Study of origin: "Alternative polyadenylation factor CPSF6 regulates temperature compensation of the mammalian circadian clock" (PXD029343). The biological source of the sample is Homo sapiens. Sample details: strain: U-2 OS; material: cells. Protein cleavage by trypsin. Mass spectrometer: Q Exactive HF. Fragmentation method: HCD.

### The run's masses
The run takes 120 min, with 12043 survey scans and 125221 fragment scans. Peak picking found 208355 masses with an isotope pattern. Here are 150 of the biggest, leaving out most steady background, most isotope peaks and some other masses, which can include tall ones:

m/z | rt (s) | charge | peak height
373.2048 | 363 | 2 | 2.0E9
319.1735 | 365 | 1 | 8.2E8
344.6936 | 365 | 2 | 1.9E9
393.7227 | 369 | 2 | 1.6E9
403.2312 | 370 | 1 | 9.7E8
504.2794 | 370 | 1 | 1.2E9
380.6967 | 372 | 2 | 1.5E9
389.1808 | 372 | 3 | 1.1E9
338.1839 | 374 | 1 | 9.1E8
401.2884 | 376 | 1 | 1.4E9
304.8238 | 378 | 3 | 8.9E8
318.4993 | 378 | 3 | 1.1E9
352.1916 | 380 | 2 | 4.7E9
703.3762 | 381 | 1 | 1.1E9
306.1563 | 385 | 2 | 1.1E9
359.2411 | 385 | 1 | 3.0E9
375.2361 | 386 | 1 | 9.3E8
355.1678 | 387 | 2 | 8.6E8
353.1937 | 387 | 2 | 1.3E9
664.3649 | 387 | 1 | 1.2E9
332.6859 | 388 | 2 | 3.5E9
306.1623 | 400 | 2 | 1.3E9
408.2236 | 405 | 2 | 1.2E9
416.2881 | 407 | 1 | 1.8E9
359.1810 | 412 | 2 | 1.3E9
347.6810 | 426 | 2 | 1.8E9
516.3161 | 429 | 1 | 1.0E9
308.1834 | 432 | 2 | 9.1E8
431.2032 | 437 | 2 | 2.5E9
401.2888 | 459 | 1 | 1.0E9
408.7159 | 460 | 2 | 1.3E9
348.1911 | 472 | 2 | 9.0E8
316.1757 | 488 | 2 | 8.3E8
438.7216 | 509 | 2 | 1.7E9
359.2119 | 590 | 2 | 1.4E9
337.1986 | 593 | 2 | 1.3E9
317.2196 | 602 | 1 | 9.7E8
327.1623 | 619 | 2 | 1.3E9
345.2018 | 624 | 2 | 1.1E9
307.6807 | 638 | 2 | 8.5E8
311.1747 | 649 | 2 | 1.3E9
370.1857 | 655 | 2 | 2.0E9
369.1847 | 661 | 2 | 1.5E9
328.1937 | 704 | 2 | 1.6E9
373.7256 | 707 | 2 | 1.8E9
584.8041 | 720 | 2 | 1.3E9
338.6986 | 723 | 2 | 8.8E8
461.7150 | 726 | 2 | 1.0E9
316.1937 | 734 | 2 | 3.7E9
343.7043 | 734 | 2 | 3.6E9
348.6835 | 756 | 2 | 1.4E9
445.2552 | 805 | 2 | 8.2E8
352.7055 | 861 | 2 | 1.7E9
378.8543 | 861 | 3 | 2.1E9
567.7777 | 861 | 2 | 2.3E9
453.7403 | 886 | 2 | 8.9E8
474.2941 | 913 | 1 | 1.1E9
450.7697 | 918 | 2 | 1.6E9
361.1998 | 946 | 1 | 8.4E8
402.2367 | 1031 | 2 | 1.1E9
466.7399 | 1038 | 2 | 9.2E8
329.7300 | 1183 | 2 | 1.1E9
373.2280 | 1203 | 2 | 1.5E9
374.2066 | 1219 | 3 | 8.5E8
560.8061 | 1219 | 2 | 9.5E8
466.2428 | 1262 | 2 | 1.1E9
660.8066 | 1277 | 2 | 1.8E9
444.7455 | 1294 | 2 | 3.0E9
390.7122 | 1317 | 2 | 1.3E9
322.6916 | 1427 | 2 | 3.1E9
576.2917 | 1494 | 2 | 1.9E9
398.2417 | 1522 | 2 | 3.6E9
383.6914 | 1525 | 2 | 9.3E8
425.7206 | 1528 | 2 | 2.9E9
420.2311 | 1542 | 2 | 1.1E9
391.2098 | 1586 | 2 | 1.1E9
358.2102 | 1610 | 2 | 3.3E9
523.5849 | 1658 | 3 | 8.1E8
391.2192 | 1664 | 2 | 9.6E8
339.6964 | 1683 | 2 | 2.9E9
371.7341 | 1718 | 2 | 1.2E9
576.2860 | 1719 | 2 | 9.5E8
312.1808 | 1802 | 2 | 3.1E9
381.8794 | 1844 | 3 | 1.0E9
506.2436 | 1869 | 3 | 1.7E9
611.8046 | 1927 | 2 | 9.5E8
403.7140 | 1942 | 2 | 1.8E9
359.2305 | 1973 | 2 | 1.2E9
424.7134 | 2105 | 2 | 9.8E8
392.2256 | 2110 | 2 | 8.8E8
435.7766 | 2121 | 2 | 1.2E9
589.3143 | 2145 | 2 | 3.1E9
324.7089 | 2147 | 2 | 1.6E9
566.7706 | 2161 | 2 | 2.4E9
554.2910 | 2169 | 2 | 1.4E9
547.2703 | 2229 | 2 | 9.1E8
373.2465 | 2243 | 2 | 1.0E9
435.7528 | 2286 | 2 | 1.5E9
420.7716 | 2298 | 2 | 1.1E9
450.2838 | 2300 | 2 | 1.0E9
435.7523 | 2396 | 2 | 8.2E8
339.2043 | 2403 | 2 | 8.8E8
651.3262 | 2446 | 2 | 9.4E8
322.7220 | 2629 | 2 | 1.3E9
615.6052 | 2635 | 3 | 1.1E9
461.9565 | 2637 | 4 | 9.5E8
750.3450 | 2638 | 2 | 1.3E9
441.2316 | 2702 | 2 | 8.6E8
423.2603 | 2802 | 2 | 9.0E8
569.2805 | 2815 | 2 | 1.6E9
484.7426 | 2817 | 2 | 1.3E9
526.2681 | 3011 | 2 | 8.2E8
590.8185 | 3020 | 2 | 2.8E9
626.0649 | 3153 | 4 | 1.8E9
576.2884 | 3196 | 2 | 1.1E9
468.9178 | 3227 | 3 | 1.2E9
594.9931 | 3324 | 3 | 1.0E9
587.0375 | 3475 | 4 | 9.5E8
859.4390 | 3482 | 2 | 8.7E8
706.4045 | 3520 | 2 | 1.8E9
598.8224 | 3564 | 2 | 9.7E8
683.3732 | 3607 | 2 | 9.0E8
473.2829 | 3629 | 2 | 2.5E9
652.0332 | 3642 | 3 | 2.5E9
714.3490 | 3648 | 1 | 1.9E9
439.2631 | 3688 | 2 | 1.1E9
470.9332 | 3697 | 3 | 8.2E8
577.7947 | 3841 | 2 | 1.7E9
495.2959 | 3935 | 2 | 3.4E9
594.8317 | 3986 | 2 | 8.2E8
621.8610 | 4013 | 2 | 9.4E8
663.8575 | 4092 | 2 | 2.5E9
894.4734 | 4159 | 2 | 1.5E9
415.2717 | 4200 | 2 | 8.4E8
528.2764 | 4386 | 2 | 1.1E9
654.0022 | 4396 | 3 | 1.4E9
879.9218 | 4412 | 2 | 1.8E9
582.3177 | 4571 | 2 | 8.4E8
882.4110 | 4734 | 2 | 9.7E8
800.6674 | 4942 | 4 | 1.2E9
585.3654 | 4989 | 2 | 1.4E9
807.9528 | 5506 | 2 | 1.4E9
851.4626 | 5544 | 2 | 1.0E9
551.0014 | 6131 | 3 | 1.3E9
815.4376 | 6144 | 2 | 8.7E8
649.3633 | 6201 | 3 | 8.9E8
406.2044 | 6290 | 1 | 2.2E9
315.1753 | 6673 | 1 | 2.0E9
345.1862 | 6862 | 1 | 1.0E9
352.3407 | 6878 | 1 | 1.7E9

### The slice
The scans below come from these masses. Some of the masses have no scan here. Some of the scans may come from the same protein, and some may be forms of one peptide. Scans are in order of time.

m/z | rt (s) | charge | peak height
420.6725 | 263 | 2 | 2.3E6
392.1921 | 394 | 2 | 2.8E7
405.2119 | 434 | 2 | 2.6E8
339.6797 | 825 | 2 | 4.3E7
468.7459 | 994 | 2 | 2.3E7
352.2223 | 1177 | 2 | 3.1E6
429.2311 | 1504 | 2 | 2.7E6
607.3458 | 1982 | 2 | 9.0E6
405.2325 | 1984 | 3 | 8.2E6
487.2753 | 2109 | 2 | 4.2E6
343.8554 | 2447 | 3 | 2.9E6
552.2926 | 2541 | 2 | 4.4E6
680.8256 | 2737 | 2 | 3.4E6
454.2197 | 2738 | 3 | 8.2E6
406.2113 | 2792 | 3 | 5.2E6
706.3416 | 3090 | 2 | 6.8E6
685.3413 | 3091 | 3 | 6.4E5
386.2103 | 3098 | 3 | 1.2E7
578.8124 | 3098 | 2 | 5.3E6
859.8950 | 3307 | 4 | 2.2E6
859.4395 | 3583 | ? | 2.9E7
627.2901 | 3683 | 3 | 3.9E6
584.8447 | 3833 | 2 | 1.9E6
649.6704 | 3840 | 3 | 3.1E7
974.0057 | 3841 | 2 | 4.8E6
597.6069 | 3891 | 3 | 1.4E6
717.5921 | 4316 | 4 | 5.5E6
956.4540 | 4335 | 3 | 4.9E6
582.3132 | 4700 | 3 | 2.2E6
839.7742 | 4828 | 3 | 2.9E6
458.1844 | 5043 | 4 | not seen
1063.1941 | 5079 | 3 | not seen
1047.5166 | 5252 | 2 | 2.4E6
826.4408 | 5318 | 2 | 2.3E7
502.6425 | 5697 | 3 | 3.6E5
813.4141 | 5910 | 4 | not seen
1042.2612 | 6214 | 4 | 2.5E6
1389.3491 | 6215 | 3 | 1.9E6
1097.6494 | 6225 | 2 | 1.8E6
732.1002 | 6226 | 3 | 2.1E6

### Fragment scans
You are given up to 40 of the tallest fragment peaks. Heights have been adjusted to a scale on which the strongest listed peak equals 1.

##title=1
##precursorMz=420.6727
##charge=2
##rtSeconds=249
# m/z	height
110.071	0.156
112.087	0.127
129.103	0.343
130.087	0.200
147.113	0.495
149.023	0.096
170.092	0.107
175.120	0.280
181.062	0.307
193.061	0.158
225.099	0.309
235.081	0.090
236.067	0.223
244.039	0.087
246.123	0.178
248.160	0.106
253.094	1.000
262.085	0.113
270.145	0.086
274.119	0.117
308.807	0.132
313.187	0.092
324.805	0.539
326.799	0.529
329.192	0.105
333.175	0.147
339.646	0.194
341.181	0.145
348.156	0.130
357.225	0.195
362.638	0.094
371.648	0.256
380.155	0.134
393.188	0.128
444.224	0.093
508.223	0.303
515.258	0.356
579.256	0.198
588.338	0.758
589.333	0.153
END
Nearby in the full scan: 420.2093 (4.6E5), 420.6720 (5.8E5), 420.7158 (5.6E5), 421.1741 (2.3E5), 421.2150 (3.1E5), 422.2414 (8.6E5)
Fragment annotation: 175.120 y1 +R | 393.188 y3 +AM[Oxidation] | 508.223 y4 +D | 579.256 y5 +A | 262.085 b2 +NM[Oxidation] | 329.192 y3-CH4SO | 444.224 y4-CH4SO | 515.258 y5-CH4SO | 112.087 R-NH3 immonium
Top hit: NM[Oxidation]ADAM[Oxidation]R, 90%

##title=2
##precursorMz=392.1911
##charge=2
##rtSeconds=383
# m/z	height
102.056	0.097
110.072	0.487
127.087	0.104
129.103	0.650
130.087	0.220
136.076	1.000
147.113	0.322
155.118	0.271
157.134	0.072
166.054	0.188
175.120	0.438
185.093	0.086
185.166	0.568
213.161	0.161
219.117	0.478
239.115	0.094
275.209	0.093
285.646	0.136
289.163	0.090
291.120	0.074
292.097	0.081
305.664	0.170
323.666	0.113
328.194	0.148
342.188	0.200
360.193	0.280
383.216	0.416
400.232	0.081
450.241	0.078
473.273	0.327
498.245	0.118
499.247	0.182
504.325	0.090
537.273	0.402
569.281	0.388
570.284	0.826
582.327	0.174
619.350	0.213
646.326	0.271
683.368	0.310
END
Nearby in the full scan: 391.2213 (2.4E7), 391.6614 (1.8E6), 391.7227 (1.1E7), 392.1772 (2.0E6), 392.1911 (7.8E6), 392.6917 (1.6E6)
Fragment annotation: 147.113 y1 +K | 450.241 y4 +GM[Oxidation]V | 537.273 y5 +S | 129.103 y1-H2O | 130.087 y1-NH3 | 473.273 y5-CH4SO | 219.117 a2 | 360.193 p-CH4SO²⁺
Top hit: M[Oxidation]VSGM[Oxidation]VK, 90%

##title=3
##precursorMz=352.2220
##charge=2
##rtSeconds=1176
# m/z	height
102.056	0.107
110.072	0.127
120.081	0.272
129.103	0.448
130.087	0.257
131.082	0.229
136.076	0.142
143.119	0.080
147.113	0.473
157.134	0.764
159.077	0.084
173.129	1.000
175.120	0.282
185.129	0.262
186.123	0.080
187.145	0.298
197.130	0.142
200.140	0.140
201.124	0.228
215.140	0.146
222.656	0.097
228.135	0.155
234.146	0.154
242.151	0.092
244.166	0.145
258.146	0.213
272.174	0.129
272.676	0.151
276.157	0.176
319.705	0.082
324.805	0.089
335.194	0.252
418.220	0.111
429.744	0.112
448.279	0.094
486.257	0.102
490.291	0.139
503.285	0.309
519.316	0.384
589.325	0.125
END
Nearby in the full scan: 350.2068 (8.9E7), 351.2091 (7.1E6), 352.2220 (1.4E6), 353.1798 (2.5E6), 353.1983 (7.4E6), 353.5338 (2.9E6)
Fragment annotation: 147.113 y1 +K | 234.146 y2 +S | 335.194 y3 +T | 448.279 y4 +I | 519.316 y5 +A | 185.129 b2 +AL | 129.103 y1-H2O | 130.087 y1-NH3 | 157.134 a2
Top hit: ALAITSK, 98%

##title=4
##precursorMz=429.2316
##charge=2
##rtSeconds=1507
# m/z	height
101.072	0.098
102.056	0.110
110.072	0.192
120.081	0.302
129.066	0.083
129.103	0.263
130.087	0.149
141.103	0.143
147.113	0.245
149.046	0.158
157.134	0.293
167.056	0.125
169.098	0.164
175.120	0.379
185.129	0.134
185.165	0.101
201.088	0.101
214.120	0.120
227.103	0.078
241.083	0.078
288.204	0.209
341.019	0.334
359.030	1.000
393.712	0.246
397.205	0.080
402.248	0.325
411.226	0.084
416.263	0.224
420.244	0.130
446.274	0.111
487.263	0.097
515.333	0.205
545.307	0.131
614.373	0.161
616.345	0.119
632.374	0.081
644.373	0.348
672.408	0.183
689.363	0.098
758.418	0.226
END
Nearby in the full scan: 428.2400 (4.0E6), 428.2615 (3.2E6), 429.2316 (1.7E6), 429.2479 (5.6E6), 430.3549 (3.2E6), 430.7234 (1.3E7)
Fragment annotation: 147.113 y1 +K | 689.363 y5 | 393.712 y6²⁺ +P | 169.098 b2 +AP | 411.226 b4 +EL | 129.103 y1-H2O | 130.087 y1-NH3 | 141.103 a2 | 102.056 E immonium | 110.072 H immonium
Top hit: APELYHK, 95%

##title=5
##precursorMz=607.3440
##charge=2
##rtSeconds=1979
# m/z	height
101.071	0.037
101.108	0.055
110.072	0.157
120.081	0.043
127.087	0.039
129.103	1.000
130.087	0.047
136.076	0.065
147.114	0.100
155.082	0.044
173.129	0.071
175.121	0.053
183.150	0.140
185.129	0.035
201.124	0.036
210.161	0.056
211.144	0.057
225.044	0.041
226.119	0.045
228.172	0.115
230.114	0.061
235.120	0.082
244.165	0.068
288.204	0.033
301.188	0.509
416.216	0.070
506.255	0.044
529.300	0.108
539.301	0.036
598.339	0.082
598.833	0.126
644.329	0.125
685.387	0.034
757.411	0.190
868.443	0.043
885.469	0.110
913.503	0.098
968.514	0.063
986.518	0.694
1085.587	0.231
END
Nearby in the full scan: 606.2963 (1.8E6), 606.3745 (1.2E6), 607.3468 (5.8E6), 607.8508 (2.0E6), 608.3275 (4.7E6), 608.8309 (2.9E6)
Fragment annotation: 147.114 y1 +K | 244.165 y2 +P | 301.188 y3 +G | 416.216 y4 +D | 529.300 y5 +L | 644.329 y6 +D | 757.411 y7 +L | 885.469 y8 +Q | 986.518 y9 +T | 1085.587 y10 +V | 228.172 b2 +KV | 685.387 b6 | 913.503 b8 +LD | 129.103 y1-H2O | 130.087 y1-NH3 | 868.443 y8-NH3 | 968.514 y9-H2O | 210.161 b2-H2O | 211.144 b2-NH3 | 101.108 a1 | 598.339 p-H2O²⁺ | 598.833 p-NH3²⁺ | 127.087 int(GP-CO) | 155.082 int(GP) | 173.129 int(VT-CO) | 201.124 int(VT) | 230.114 int(TQ) | 101.071 Q immonium
Top hit: KVTQLDLDGPK, 99%

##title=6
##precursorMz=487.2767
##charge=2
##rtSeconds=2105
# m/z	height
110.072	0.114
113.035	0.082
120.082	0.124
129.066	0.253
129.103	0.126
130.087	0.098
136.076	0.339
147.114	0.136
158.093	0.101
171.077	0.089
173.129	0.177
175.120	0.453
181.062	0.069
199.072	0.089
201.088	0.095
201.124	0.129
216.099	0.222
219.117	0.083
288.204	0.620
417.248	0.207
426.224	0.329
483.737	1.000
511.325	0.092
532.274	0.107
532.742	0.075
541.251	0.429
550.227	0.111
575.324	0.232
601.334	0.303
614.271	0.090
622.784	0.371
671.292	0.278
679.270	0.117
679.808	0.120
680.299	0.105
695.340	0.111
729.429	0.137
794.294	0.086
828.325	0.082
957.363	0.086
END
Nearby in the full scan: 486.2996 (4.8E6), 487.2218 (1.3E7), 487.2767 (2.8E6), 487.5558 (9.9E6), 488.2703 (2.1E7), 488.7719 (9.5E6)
Fragment annotation: 147.114 y1 +K | 575.324 y5 | 201.088 b2 +EA | 129.103 y1-H2O | 130.087 y1-NH3 | 201.124 y2-NH3 | 511.325 y5-CH4SO
Top hit: EAVVPIM[Oxidation]AK, 90%

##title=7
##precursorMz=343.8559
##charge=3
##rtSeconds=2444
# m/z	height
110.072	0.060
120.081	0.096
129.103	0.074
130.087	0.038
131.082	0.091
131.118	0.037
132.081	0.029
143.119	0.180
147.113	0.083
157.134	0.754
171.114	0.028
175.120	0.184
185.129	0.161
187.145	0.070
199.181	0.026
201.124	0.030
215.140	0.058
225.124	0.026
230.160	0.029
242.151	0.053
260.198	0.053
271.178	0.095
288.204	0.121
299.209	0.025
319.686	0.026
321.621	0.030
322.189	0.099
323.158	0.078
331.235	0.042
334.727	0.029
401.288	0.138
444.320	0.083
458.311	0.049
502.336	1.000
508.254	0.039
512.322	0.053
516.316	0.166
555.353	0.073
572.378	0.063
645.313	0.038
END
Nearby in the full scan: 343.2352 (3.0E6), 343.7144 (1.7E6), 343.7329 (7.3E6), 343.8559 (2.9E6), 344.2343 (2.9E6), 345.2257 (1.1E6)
Fragment annotation: 175.120 y1 +R | 322.189 y2 +F | 508.254 y4 +AD | 645.313 y5 +H | 323.158 y5²⁺ | 131.082 a2 | 110.072 H immonium | 120.081 F immonium
Top hit: SALLHADFR, 99%

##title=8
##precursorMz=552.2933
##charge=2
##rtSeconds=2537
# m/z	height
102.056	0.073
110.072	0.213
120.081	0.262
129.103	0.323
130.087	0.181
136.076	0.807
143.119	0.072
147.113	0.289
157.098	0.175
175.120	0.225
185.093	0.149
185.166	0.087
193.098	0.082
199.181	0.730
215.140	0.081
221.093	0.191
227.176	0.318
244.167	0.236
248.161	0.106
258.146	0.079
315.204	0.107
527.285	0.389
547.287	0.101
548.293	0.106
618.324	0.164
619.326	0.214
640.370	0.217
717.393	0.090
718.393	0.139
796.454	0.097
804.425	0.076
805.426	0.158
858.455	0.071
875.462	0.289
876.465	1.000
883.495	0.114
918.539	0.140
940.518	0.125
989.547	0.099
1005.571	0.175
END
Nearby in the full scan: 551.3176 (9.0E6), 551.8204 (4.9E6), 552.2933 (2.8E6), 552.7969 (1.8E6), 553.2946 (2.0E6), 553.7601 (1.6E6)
Fragment annotation: 147.113 y1 +K | 244.167 y2 +P | 315.204 y3 +A | 527.285 y5 +PD | 640.370 y6 +L | 796.454 y8 +GV | 883.495 y9 +S | 940.518 y10 +G | 221.093 b2 +YG | 129.103 y1-H2O | 130.087 y1-NH3 | 193.098 a2 | 136.076 Y immonium
Top hit: YGSGVLPDAPK, 99%

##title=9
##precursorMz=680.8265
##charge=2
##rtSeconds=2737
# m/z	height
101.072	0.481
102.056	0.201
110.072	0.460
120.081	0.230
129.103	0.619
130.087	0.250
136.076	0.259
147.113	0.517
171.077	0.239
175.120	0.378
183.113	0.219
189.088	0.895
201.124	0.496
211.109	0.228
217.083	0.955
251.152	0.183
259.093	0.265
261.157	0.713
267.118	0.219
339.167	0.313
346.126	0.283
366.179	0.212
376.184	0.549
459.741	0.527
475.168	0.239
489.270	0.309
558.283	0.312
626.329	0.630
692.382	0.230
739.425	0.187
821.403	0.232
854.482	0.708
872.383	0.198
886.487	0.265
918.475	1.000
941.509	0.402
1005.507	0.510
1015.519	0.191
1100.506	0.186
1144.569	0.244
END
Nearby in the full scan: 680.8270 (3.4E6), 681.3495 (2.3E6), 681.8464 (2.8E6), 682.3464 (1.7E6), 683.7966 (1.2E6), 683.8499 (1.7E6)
Fragment annotation: 147.113 y1 +K | 261.157 y2 +N | 376.184 y3 +N[Deamidated] | 489.270 y4 +I | 626.329 y5 +H | 886.487 y7 +FI | 1015.519 y8 +E | 1144.569 y9 +E | 217.083 b2 +SE | 346.126 b3 +E | 475.168 b4 +E | 872.383 b7 +FIH | 129.103 y1-H2O | 130.087 y1-NH3 | 189.088 a2 | 251.152 int(IH) | 259.093 int(EE) | 366.179 int(HIN[Deamidated]) | 102.056 E immonium | 110.072 H immonium | 120.081 F immonium
Top hit: SEEEFIHIN[Deamidated]NK, 98%

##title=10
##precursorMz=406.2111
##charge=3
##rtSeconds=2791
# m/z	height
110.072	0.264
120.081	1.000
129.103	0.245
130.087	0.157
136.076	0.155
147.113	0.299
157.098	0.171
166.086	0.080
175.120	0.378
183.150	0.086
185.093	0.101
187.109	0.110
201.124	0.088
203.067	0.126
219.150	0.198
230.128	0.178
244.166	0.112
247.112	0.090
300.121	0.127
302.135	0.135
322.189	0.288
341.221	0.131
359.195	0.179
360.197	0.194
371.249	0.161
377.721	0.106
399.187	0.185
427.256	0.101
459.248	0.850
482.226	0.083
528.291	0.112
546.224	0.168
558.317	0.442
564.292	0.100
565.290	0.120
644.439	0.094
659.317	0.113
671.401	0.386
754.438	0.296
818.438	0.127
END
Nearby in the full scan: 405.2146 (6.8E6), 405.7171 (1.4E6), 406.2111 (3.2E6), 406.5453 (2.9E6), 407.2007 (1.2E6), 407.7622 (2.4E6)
Fragment annotation: 175.120 y1 +R | 322.189 y2 +F | 459.248 y3 +H | 230.128 y3²⁺ | 558.317 y4 +V | 671.401 y5 +L | 818.438 y6 +M[Oxidation] | 185.093 b2 +PS | 300.121 b3 +D | 399.187 b4 +V | 546.224 b5 +M[Oxidation] | 754.438 y6-CH4SO | 482.226 b5-CH4SO | 157.098 a2 | 203.067 int(SD) | 247.112 int(VM[Oxidation]) | 302.135 int(SDV) | 360.197 int(VM[Oxidation]L) | 110.072 H immonium | 120.081 F immonium
Top hit: PSDVM[Oxidation]LVHFR, 99%

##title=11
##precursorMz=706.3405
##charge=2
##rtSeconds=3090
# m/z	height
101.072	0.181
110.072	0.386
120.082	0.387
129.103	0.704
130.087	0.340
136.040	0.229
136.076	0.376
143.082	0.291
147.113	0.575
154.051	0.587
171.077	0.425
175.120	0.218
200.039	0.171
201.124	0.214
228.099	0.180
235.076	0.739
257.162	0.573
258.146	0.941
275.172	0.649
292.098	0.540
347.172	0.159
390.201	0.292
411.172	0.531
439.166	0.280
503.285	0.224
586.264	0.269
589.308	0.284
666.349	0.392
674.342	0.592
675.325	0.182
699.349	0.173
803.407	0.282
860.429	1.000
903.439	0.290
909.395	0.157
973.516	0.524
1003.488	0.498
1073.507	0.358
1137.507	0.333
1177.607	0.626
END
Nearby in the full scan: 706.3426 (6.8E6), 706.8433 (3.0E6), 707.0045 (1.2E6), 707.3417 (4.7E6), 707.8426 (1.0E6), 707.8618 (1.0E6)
Fragment annotation: 147.113 y1 +K | 275.172 y2 +Q | 390.201 y3 +D | 503.285 y4 +L | 666.349 y5 +Y | 803.407 y6 +H | 860.429 y7 +G | 973.516 y8 +I | 1177.607 y10 +GF | 589.308 y10²⁺ | 235.076 b2 +SM[Oxidation] | 292.098 b3 +G | 439.166 b4 +F | 909.395 b8 | 1137.507 b10 +LD | 129.103 y1-H2O | 130.087 y1-NH3 | 257.162 y2-H2O | 258.146 y2-NH3 | 171.077 b2-CH4SO | 228.099 b3-CH4SO | 1073.507 b10-CH4SO | 411.172 a4 | 674.342 p-CH4SO²⁺ | 101.072 Q immonium | 110.072 H immonium | 120.082 F immonium | 136.076 Y immonium
Top hit: SM[Oxidation]GFIGHYLDQK, 99%

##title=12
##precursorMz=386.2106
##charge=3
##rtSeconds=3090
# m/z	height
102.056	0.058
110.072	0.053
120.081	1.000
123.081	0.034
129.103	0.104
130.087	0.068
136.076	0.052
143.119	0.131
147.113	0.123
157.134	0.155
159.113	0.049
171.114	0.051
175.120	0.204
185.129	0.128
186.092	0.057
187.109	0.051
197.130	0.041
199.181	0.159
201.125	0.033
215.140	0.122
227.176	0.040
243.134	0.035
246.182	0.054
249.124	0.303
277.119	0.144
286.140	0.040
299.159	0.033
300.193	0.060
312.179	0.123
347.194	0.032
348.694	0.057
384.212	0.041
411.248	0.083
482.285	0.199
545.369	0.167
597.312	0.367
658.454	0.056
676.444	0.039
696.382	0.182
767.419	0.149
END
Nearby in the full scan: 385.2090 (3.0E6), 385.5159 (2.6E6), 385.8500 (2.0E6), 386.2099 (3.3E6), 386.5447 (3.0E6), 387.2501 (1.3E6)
Fragment annotation: 175.120 y1 +R | 312.179 y2 +H | 411.248 y3 +V | 482.285 y4 +A | 597.312 y5 +D | 299.159 y5²⁺ | 696.382 y6 +V | 348.694 y6²⁺ | 767.419 y7 +A | 384.212 y7²⁺ | 277.119 b2 +FE | 249.124 a2 | 143.119 int(AV-CO) | 157.134 int(LA-CO) | 171.114 int(AV) | 185.129 int(LA) | 215.140 int(EL-CO) | 243.134 int(EL) | 286.140 int(AVD) | 102.056 E immonium | 110.072 H immonium | 120.081 F immonium
Top hit: FELAVDAVHR, 99%

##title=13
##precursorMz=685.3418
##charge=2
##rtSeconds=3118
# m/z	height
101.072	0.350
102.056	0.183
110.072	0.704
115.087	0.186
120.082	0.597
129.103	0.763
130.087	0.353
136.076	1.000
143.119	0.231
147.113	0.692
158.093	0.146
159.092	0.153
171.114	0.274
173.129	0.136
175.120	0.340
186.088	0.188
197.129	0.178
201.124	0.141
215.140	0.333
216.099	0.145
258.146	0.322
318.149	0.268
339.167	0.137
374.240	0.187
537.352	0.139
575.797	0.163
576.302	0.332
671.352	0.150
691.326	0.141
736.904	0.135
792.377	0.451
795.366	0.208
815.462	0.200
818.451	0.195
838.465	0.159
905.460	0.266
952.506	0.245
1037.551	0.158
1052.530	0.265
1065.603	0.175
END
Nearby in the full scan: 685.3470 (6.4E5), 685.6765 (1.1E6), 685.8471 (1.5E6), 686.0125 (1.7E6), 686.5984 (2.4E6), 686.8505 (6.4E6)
Fragment annotation: 147.113 y1 +K | 374.240 y3 +NI | 576.302 y5 +SN[Deamidated] | 691.326 y6 +D | 792.377 y7 +T | 905.460 y8 +L | 1052.530 y9 +F | 171.114 b2 +VA | 318.149 b3 +M[Oxidation] | 129.103 y1-H2O | 130.087 y1-NH3 | 143.119 a2 | 120.082 F immonium
Top hit: VAM[Oxidation]FLTDSN[Deamidated]NIK, 95%

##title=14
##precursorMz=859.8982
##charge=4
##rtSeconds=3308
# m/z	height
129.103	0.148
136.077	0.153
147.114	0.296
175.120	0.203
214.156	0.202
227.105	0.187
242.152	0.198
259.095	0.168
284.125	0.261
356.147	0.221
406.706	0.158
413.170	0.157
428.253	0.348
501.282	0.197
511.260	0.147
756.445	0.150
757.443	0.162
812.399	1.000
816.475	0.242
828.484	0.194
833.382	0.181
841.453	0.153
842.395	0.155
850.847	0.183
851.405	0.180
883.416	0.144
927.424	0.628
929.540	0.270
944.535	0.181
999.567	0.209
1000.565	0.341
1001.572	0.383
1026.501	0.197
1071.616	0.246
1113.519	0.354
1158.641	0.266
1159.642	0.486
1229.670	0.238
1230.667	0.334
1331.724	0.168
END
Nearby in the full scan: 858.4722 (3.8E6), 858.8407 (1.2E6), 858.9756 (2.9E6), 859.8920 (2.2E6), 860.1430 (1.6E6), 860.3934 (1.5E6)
Fragment annotation: 147.114 y1 +K | 812.399 y6 | 406.706 y6²⁺ | 927.424 y7 +D | 1026.501 y8 +V | 1113.519 y9 +S | 242.152 b2 +QL | 842.395 b17²⁺ | 129.103 y1-H2O | 511.260 b5-NH3 | 833.382 b17-H2O²⁺ | 883.416 b18-NH3²⁺ | 214.156 a2 | 284.125 int(GPE) | 356.147 int(PEE) | 413.170 int(GPEE) | 136.077 Y immonium
Top hit: QLSQATAAATNHTTDN[Deamidated]GVGPEEESVDPNQYYK, 35%; QLSQATAAATNHTTDNGVGPEEESVDPNQYYK as its M+1 isotope, 10%; QLSQATAAATN[Deamidated]HTTDNGVGPEEESVDPNQYYK, 10%

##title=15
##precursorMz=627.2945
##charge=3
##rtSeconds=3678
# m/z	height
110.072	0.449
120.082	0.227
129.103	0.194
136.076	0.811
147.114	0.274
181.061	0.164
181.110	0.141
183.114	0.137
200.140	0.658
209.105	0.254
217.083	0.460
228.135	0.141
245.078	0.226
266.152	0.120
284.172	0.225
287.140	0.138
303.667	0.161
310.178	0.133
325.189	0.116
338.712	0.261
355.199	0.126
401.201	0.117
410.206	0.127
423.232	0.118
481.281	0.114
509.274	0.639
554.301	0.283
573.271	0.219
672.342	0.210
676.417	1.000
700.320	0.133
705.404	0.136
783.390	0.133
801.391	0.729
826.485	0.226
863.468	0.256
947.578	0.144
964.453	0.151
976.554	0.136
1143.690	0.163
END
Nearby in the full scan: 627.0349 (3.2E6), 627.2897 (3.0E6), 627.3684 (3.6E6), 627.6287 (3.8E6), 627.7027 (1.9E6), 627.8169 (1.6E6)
Fragment annotation: 147.114 y1 +K | 284.172 y2 +H | 801.391 y7 | 401.201 y7²⁺ | 964.453 y8 +Y | 245.078 b2 +DE | 129.103 y1-H2O | 783.390 y7-H2O | 217.083 a2 | 355.199 int(PSVA) | 573.271 int(PSVAAM[Oxidation]) | 110.072 H immonium | 120.082 F immonium | 136.076 Y immonium
Top hit: DEPSVAAM[Oxidation]VYPFTGDHK, 90%
Probably co-isolated: NLPPSGAVPVTGIPPHVVK/3 at m/z 627.04, with 228.135 b2 | 325.189 b3 | 509.274 b5 | 676.417 y6 | 1143.690 y11

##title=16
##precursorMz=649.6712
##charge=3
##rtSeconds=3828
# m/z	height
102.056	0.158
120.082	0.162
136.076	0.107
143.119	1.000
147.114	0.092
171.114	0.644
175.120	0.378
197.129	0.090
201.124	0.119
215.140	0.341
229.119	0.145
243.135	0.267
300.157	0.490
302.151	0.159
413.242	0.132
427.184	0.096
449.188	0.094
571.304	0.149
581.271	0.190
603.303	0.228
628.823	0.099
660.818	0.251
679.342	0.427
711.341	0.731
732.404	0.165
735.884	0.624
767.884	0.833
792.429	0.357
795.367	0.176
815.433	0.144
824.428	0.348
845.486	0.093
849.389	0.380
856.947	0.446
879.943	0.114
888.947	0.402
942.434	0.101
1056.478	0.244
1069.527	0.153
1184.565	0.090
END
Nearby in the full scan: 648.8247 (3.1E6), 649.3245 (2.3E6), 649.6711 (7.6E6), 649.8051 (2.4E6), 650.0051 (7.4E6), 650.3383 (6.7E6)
Fragment annotation: 175.120 y1 +R | 815.433 y7 | 603.303 y10²⁺ +M[Oxidation]SR | 660.818 y11²⁺ +D | 711.341 y12²⁺ +T | 767.884 y13²⁺ +L | 824.428 y14²⁺ +I | 888.947 y15²⁺ +E | 171.114 b2 +GI | 300.157 b3 +E | 413.242 b4 +I | 571.304 y10-CH4SO²⁺ | 628.823 y11-CH4SO²⁺ | 679.342 y12-CH4SO²⁺ | 735.884 y13-CH4SO²⁺ | 792.429 y14-CH4SO²⁺ | 856.947 y15-CH4SO²⁺ | 879.943 y15-H2O²⁺ | 143.119 a2 | 197.129 int(PV) | 201.124 int(LS) | 215.140 int(LT) | 229.119 int(VE) | 102.056 E immonium
Top hit: GIEILTDM[Oxidation]SRPVELSDR, 99%
Probably co-isolated: IENFDVSFGDR/2 at m/z 649.81, with 243.135 b2 | 581.271 y5 | 795.367 y7 | 942.434 y8 | 1056.478 y9

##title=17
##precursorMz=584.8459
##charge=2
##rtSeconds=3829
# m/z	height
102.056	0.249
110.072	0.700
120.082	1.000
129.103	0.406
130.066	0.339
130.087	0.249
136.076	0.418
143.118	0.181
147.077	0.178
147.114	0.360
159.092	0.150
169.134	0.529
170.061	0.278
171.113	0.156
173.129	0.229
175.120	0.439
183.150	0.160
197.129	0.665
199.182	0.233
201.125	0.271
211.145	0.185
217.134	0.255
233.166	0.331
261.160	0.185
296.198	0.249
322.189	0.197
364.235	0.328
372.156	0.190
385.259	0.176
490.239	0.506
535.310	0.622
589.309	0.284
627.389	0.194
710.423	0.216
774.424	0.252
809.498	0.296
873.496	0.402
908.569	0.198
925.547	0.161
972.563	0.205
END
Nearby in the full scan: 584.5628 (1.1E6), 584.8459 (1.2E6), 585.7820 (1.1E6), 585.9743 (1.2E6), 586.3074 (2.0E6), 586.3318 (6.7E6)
Fragment annotation: 175.120 y1 +R | 385.259 y3 +PI | 627.389 y5 +LE | 774.424 y6 +M[Oxidation] | 873.496 y7 +V | 972.563 y8 +V | 535.310 y9²⁺ +P | 197.129 b2 +VP | 296.198 b3 +V | 710.423 y6-CH4SO | 809.498 y7-CH4SO | 908.569 y8-CH4SO | 169.134 a2 | 102.056 E immonium
Top hit: VPVVM[Oxidation]LEPIR, 99%

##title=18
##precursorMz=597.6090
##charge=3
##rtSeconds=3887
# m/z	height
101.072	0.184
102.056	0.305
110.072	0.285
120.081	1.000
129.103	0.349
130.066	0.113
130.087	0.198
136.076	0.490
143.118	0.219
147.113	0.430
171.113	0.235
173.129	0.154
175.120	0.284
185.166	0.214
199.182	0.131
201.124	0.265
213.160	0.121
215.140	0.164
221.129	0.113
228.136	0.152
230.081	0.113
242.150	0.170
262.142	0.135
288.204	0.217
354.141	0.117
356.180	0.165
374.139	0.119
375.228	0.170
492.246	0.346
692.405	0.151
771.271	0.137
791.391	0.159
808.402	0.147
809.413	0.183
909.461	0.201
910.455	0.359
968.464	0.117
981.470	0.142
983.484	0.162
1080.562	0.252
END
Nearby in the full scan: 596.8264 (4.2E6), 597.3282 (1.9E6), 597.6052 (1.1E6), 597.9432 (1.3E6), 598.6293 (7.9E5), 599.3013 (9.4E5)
Fragment annotation: 147.113 y1 +K | 262.142 y2 +D | 375.228 y3 +L | 692.405 y6 +FGI | 771.271 b6 | 129.103 y1-H2O | 130.087 y1-NH3 | 374.139 int(PM[Oxidation]E) | 101.072 Q immonium | 102.056 E immonium | 120.081 F immonium | 136.076 Y immonium
Top hit: YM[Oxidation]SPM[Oxidation]EAQEFGILDK, 90%

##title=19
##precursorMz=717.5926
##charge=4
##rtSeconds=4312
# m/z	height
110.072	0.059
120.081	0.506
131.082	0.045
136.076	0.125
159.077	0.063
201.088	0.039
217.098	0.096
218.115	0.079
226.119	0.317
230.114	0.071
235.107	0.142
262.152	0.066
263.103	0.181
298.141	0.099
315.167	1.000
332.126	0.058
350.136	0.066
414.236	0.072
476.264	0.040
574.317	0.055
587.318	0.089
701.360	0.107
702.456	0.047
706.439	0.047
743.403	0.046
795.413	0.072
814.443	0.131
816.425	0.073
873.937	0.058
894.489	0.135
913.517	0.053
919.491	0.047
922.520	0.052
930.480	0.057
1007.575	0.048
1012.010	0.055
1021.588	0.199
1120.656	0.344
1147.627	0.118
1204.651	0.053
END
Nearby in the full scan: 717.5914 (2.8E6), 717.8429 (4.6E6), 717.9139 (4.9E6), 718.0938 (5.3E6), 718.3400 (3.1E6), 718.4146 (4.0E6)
Fragment annotation: 262.152 y2 +SR | 587.318 y5 +PVE | 701.360 y6 +N | 814.443 y7 +I | 913.517 y8 +V | 1147.627 y10 +PH | 574.317 y10²⁺ | 816.425 y14²⁺ | 873.937 y15²⁺ +D | 930.480 y16²⁺ +L | 1012.010 y17²⁺ +Y | 263.103 b2 +FD | 350.136 b3 +S | 332.126 b3-H2O | 235.107 a2 | 110.072 H immonium | 120.081 F immonium | 136.076 Y immonium
Top hit: FDSASSSYYLDM[Oxidation]HSLPHVINPVESR, 99%

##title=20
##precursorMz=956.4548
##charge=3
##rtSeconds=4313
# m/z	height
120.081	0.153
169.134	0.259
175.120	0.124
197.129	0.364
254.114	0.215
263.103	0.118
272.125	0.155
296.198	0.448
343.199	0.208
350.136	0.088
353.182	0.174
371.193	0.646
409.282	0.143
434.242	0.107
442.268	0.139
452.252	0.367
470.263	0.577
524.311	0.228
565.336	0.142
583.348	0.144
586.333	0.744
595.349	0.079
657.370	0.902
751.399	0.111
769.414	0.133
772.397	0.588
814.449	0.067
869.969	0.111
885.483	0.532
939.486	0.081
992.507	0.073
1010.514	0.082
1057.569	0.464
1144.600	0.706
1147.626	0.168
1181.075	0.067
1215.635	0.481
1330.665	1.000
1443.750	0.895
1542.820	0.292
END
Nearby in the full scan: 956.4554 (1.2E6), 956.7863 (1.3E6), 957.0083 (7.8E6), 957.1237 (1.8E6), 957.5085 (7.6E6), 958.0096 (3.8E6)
Same neutral mass as scan 19, at another charge and at about the same time. Recurring here: that scan's b2, b3, y7 and y10.
Fragment annotation: 175.120 y1 +R | 814.449 y7 | 1147.626 y10 +PHV | 263.103 b2 +FD | 350.136 b3 +S | 120.081 F immonium
Top hit: FDSASSSYYLDM[Oxidation]HSLPHVINPVESR, 60%
Probably co-isolated: SSPVVIDASTAIDAPSNLR/2 at m/z 957.01, with 272.125 b3 | 371.193 b4 | 470.263 b5 | 583.348 b6 | 586.333 y5 | 657.370 y6 | 769.414 b8 | 772.397 y7 | 885.483 y8 | 1057.569 y10 | 1144.600 y11 | 1215.635 y12 | 1330.665 y13 | 1443.750 y14 | 1542.820 y15

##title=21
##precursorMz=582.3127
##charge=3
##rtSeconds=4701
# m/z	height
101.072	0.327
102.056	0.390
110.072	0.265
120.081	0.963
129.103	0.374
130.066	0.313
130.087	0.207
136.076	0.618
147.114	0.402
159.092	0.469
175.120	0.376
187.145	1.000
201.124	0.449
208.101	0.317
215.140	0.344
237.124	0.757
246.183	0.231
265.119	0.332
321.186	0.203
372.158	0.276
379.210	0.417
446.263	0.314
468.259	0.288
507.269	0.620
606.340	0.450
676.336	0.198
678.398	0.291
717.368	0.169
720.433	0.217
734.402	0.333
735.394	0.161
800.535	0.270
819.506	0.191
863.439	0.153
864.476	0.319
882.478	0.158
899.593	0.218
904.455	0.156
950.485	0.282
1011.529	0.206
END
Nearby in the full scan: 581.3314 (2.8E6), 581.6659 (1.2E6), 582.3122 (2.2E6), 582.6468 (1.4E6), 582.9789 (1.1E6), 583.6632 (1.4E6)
Fragment annotation: 175.120 y1 +R | 379.210 y3 +GF | 507.269 y4 +Q | 606.340 y5 +V | 734.402 y6 +Q | 863.439 y7 +E | 882.478 b7 | 1011.529 b8 +E | 717.368 y6-NH3 | 468.259 b4-H2O | 678.398 b6-H2O | 864.476 b7-H2O | 102.056 a1 | 101.072 Q immonium | 120.081 F immonium | 159.092 W immonium
Top hit: ESLRPLWEQVQGFR, 90%

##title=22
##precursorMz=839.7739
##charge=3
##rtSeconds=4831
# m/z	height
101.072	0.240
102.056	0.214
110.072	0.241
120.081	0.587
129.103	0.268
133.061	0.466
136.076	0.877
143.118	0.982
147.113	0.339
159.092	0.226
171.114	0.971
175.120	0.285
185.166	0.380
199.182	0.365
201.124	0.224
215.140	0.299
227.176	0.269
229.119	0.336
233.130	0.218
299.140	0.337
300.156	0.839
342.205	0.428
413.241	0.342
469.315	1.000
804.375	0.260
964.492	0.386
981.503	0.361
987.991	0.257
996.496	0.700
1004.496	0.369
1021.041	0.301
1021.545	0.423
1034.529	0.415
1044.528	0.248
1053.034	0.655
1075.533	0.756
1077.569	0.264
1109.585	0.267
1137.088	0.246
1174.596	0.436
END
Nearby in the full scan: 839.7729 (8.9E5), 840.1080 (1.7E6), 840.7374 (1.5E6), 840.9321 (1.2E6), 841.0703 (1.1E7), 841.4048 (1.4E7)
Relative to scan 16, the neutral mass is about 570.31 Da heavier. Shared peaks include that scan's b2, b3 and b4. Moved by the same mass, divided by the ion's charge: that scan's y12²⁺ to 996.496 (y17²⁺ here), y13²⁺ to 1053.034 (y18²⁺ here), y14²⁺ to 1109.585 (y19²⁺ here).
Fragment annotation: 133.061 y1 +N | 996.496 y17²⁺ | 1053.034 y18²⁺ +L | 1109.585 y19²⁺ +I | 171.114 b2 +GI | 300.156 b3 +E | 413.241 b4 +I | 229.119 y2-NH3 | 342.205 y3-NH3 | 964.492 y17-CH4SO²⁺ | 1021.041 y18-CH4SO²⁺ | 1044.528 y18-NH3²⁺ | 143.118 a2 | 102.056 E immonium | 1021.545 y18-CH4SO²⁺ isotope
Top hit: GIEILTDM[Oxidation]SRPVELSDRETLLN, 60%

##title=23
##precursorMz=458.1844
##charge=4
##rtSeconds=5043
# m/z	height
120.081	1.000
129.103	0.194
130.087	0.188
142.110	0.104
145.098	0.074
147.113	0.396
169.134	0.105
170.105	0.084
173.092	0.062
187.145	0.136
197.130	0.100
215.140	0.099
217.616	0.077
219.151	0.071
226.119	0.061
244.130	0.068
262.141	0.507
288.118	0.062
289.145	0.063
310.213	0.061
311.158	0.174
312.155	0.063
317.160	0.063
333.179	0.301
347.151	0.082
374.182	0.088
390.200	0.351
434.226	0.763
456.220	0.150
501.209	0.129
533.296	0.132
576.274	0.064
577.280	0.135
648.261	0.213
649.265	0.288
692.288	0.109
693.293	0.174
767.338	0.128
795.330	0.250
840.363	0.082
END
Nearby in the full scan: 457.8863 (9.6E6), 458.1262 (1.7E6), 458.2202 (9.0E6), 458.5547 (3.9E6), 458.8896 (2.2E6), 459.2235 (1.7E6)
Fragment annotation: -
Top hit: none found

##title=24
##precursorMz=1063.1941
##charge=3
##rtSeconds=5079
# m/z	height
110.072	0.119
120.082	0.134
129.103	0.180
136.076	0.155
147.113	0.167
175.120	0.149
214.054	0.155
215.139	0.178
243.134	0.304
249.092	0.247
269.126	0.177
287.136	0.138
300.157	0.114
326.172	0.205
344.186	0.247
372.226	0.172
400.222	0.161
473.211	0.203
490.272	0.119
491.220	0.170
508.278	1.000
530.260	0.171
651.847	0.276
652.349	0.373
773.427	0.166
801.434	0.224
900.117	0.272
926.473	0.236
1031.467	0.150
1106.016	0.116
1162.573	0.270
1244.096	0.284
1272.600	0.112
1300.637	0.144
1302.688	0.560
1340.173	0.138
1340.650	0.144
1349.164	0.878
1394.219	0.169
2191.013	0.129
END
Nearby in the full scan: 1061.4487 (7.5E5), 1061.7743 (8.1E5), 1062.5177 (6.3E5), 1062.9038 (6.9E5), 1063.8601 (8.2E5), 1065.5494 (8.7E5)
Fragment annotation: 147.113 y1 +K | 508.278 y4 +PTY | 926.473 y15²⁺ | 1106.016 y18²⁺ +EDD | 1162.573 y19²⁺ +L | 1244.096 y20²⁺ +Y | 1300.637 y21²⁺ +L | 1349.164 y22²⁺ +P | 243.134 b2 +LE | 344.186 b3 +T | 491.220 b4 +M[Oxidation] | 1340.650 b22²⁺ | 129.103 y1-H2O | 490.272 y4-H2O | 1340.173 y22-H2O²⁺ | 326.172 b3-H2O | 473.211 b4-H2O | 1272.600 b11-CH4SO | 215.139 a2 | 249.092 int(TM[Oxidation]) | 136.076 Y immonium
Top hit: LETM[Oxidation]PLYLEDDIRPDIKDDIYDPTYK, 90%

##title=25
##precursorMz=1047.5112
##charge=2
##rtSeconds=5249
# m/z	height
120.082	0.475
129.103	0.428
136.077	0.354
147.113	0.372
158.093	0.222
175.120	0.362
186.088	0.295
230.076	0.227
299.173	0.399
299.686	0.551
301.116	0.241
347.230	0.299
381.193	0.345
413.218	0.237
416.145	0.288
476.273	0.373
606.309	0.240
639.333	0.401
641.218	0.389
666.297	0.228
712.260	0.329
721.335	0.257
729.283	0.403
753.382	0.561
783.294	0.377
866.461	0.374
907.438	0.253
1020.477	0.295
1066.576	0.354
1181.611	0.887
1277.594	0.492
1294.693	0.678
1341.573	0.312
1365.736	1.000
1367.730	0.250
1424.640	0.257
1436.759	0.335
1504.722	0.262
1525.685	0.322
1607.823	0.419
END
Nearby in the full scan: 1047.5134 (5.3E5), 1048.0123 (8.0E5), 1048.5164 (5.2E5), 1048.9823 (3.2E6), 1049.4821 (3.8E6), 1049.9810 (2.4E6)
Fragment annotation: 147.113 y1 +K | 347.230 y3 +TV | 476.273 y4 +E | 639.333 y5 +Y | 753.382 y6 +N | 866.461 y7 +L | 1066.576 y9 +SL | 1181.611 y10 +D | 1294.693 y11 +I | 1365.736 y12 +A | 1436.759 y13 +A | 1607.823 y15 +GN | 301.116 b3 +ADN | 416.145 b4 +D | 729.283 b8 | 129.103 y1-H2O | 641.218 b7-NH3 | 712.260 b8-NH3 | 783.294 b9-NH3 | 158.093 int(NA-CO) | 186.088 int(NA) | 230.076 int(DN) | 136.077 Y immonium
Top hit: ADNDAGNAAIDSLLNYETVK, 99%

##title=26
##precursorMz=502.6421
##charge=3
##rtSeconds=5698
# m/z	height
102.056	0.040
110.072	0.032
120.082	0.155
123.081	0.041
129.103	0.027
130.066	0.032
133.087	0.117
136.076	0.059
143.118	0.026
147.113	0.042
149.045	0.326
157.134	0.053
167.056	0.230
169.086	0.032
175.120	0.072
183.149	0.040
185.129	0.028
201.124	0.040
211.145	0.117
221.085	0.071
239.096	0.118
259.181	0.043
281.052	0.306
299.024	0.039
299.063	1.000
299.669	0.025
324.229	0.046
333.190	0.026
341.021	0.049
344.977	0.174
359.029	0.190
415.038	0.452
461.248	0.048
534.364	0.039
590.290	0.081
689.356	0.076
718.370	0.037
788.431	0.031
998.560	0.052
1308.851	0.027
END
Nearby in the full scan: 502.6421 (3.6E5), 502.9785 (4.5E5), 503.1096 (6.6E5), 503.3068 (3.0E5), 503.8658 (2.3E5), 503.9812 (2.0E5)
Fragment annotation: 175.120 y1 +R | 333.190 y3 +TG | 461.248 y4 +Q | 590.290 y5 +E | 689.356 y6 +V | 788.431 y7 +V | 998.560 y9 +PI | 185.129 b2 +AL | 157.134 a2 | 102.056 E immonium
Top hit: ALPLIPIVVEQTGR, 90%

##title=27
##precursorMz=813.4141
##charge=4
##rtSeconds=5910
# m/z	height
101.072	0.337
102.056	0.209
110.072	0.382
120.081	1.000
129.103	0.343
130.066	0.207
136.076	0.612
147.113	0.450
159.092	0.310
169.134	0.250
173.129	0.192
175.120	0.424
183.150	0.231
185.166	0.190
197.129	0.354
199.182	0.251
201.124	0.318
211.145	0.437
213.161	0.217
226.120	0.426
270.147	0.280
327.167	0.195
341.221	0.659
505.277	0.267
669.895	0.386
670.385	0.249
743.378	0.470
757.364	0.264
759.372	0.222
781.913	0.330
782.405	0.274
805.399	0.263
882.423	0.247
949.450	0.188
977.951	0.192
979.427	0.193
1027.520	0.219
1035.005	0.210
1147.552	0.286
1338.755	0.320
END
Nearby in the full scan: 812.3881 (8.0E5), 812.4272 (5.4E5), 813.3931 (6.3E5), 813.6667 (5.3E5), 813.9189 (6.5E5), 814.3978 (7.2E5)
Fragment annotation: 147.113 y1 +K | 1035.005 y18²⁺ | 1147.552 y20²⁺ +PQ | 743.378 b7 | 129.103 y1-H2O | 327.167 int(TPQ) | 101.072 Q immonium | 102.056 E immonium | 110.072 H immonium | 120.081 F immonium | 136.076 Y immonium
Top hit: VM[Oxidation]ASPLQITPQTATVAFDNVHFEYIEGQK, 60%

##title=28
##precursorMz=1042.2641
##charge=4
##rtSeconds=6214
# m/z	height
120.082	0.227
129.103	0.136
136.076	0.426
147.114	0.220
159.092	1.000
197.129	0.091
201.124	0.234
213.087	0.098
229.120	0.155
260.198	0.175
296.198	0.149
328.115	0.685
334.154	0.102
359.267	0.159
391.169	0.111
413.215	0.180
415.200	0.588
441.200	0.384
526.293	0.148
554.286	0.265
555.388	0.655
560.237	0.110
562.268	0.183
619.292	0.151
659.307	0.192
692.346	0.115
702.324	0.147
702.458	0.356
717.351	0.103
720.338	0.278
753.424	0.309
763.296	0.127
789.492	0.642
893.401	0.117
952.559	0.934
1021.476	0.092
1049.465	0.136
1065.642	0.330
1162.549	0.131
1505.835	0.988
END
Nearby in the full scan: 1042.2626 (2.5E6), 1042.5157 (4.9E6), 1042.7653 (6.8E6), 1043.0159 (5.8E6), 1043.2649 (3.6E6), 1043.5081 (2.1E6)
Fragment annotation: 147.114 y1 +K | 260.198 y2 +I | 359.267 y3 +V | 555.388 y5 +PV | 702.458 y6 +F | 789.492 y7 +S | 952.559 y8 +Y | 1065.642 y9 +L | 1505.835 y13 | 753.424 y13²⁺ | 229.120 b2 +DI | 415.200 b3 +W | 562.268 b4 +F | 619.292 b5 +G | 720.338 b6 +T | 129.103 y1-H2O | 702.324 b6-H2O | 201.124 a2 | 692.346 a6 | 197.129 int(VP) | 213.087 int(PD) | 296.198 int(PVV) | 328.115 int(PDD) | 334.154 int(WF) | 391.169 int(VSM[Oxidation]G) | 441.200 int(PDDL) | 554.286 int(PDDLL) | 560.237 int(PEGEF) | 659.307 int(PEGEFV) | 717.351 int(PDDLLY) | 120.082 F immonium | 136.076 Y immonium | 159.092 W immonium
Top hit: DIWFGTPEGEFVSM[Oxidation]GVISDGNSYGVPDDLLYSFPVVIK, 90%

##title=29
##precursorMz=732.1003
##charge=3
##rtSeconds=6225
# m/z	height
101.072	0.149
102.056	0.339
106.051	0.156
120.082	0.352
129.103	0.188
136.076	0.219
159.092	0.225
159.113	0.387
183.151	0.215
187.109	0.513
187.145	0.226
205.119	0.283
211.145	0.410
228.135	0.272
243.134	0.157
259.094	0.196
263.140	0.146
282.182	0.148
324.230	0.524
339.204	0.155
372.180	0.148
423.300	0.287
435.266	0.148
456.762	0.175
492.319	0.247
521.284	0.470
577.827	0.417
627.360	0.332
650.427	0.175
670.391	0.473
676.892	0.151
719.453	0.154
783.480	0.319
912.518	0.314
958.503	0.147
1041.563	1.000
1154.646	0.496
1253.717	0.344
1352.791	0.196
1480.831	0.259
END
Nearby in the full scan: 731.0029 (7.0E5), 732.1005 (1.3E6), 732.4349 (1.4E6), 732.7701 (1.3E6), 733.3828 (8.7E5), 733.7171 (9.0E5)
Fragment annotation: 106.051 y1 +S | 205.119 y2 +V | 670.391 b7 | 783.480 b8 +L | 912.518 b9 +E | 456.762 b9²⁺ | 1041.563 b10 +E | 521.284 b10²⁺ | 1154.646 b11 +L | 577.827 b11²⁺ | 1253.717 b12 +V | 627.360 b12²⁺ | 1352.791 b13 +V | 676.892 b13²⁺ | 1480.831 b14 +Q | 187.109 y2-H2O | 339.204 b4-NH3 | 183.151 int(PL-CO) | 211.145 int(PL) | 228.135 int(NI) | 243.134 int(LE) | 259.094 int(EE) | 324.230 int(PLL) | 372.180 int(LEE) | 423.300 int(PLLV) | 101.072 Q immonium | 102.056 E immonium
Top hit: KGGISNILEELVVQPLLVSVS, 99%

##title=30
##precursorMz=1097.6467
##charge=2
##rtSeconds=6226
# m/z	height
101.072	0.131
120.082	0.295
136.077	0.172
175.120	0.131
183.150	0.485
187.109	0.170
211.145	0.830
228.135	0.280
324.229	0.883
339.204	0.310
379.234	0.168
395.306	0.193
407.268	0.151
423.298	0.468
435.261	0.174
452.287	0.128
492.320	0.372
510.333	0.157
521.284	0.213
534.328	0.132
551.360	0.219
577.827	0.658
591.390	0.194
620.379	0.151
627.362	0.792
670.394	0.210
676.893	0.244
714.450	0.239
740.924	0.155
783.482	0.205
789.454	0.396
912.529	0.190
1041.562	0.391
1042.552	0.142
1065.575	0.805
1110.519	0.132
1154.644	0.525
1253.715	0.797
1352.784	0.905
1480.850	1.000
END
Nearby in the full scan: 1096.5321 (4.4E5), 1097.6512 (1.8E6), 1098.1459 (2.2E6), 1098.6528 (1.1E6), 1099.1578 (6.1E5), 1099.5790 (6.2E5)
Same neutral mass as scan 29, at another charge and at about the same time. The peaks in common include that scan's b10²⁺, b11, b11²⁺, b12, b12²⁺, b13, b13²⁺ and b14.
Fragment annotation: 714.450 y7 | 670.394 b7 | 783.482 b8 +L | 912.529 b9 +E | 1041.562 b10 +E | 521.284 b10²⁺ | 1154.644 b11 +L | 577.827 b11²⁺ | 1253.715 b12 +V | 627.362 b12²⁺ | 1352.784 b13 +V | 676.893 b13²⁺ | 1480.850 b14 +Q | 740.924 b14²⁺ | 789.454 b15²⁺ +P | 187.109 y2-H2O | 339.204 b4-NH3 | 183.150 int(PL-CO) | 211.145 int(PL) | 228.135 int(NI) | 324.229 int(PLL) | 423.298 int(PLLV) | 452.287 int(QPLL) | 510.333 int(PLLVS) | 101.072 Q immonium
Top hit: KGGISNILEELVVQPLLVSVS, 90%

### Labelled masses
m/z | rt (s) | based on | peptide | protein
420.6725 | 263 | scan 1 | NM[Oxidation]ADAM[Oxidation]R | ACLY
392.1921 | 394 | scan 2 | M[Oxidation]VSGM[Oxidation]VK | KARS1
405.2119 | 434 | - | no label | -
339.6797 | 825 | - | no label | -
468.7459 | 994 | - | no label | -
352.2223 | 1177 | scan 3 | ALAITSK | RTF1
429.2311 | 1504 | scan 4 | APELYHK | KARS1
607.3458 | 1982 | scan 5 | KVTQLDLDGPK | PDAP1
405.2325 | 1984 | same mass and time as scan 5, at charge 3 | KVTQLDLDGPK | PDAP1
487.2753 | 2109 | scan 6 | EAVVPIM[Oxidation]AK | PPT2
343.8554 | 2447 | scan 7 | SALLHADFR | TRMT1
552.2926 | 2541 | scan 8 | YGSGVLPDAPK | RTF1
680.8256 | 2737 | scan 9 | SEEEFIHIN[Deamidated]NK | KARS1
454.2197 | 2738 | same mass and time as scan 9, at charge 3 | SEEEFIHIN[Deamidated]NK | KARS1
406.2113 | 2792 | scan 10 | PSDVM[Oxidation]LVHFR | ATXN2L
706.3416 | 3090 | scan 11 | SM[Oxidation]GFIGHYLDQK | ACLY
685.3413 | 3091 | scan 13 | VAM[Oxidation]FLTDSN[Deamidated]NIK | KARS1
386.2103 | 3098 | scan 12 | FELAVDAVHR | ATXN2L
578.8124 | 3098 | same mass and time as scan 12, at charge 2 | FELAVDAVHR | ATXN2L
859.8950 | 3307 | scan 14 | QLSQATAAATNHTTDN[Deamidated]GVGPEEESVDPNQYYK (only a guess) | KARS1, if the peptide is right
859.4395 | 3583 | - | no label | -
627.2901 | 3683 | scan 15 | DEPSVAAM[Oxidation]VYPFTGDHK | ACLY
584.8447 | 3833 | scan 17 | VPVVM[Oxidation]LEPIR | TRIM24
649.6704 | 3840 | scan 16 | GIEILTDM[Oxidation]SRPVELSDR | CCT4
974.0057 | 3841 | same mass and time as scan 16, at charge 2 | GIEILTDM[Oxidation]SRPVELSDR | CCT4
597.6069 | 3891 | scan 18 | YM[Oxidation]SPM[Oxidation]EAQEFGILDK | CLPP
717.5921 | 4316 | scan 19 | FDSASSSYYLDM[Oxidation]HSLPHVINPVESR | PIGS
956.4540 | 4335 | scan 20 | FDSASSSYYLDM[Oxidation]HSLPHVINPVESR (uncertain) | PIGS, if the peptide is right
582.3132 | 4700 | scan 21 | ESLRPLWEQVQGFR | PPT2
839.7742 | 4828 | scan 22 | GIEILTDM[Oxidation]SRPVELSDRETLLN (uncertain) | CCT4, if the peptide is right
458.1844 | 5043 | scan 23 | no label | -
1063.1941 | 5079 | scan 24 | LETM[Oxidation]PLYLEDDIRPDIKDDIYDPTYK | SCD
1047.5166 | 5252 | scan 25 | ADNDAGNAAIDSLLNYETVK | ABCB7
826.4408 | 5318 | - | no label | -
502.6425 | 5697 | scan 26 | ALPLIPIVVEQTGR | CLPP
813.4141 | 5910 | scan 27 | VM[Oxidation]ASPLQITPQTATVAFDNVHFEYIEGQK (uncertain) | ABCB7, if the peptide is right
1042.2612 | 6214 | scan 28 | DIWFGTPEGEFVSM[Oxidation]GVISDGNSYGVPDDLLYSFPVVIK | MDH1
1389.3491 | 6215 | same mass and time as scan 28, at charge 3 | DIWFGTPEGEFVSM[Oxidation]GVISDGNSYGVPDDLLYSFPVVIK | MDH1
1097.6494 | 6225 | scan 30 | KGGISNILEELVVQPLLVSVS | CCT4
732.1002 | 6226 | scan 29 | KGGISNILEELVVQPLLVSVS | CCT4

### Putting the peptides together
- Scans 1, 11 and 15: 3 peptides of ATP-citrate synthase (ACLY, P53396). These scans cover residues 522-538, 555-561 and 1066-1077 of its 1101 residues.
- Scans 2, 4, 9 and 13: 4 peptides of Lysine--tRNA ligase (KARS1, Q15046). These scans cover residues 165-175, 299-305, 357-363 and 554-565 of its 597 residues. Scan 14 may belong here too.
- Scans 3 and 8: 2 peptides of RNA polymerase-associated protein RTF1 homolog (RTF1, Q92541). These scans cover residues 624-634 and 679-685 of its 710 residues.
- Scans 6 and 21: 2 peptides of Lysosomal thioesterase PPT2 (PPT2, Q9UMR5). These scans cover residues 78-100 of its 302 residues.
- Scans 10 and 12: 2 peptides of Ataxin-2-like protein (ATXN2L, Q8WWM7). These scans cover residues 156-165 and 187-196 of its 1075 residues.
- Scans 16, 29 and 30: 2 peptides of T-complex protein 1 subunit delta (CCT4, P50991). These scans cover residues 144-160 and 497-517 of its 539 residues. Scan 22 may belong here too.
- Scans 18 and 26: 2 peptides of ATP-dependent Clp protease proteolytic subunit, mitochondrial (CLPP, Q16740). These scans cover residues 55-68 and 229-243 of its 277 residues.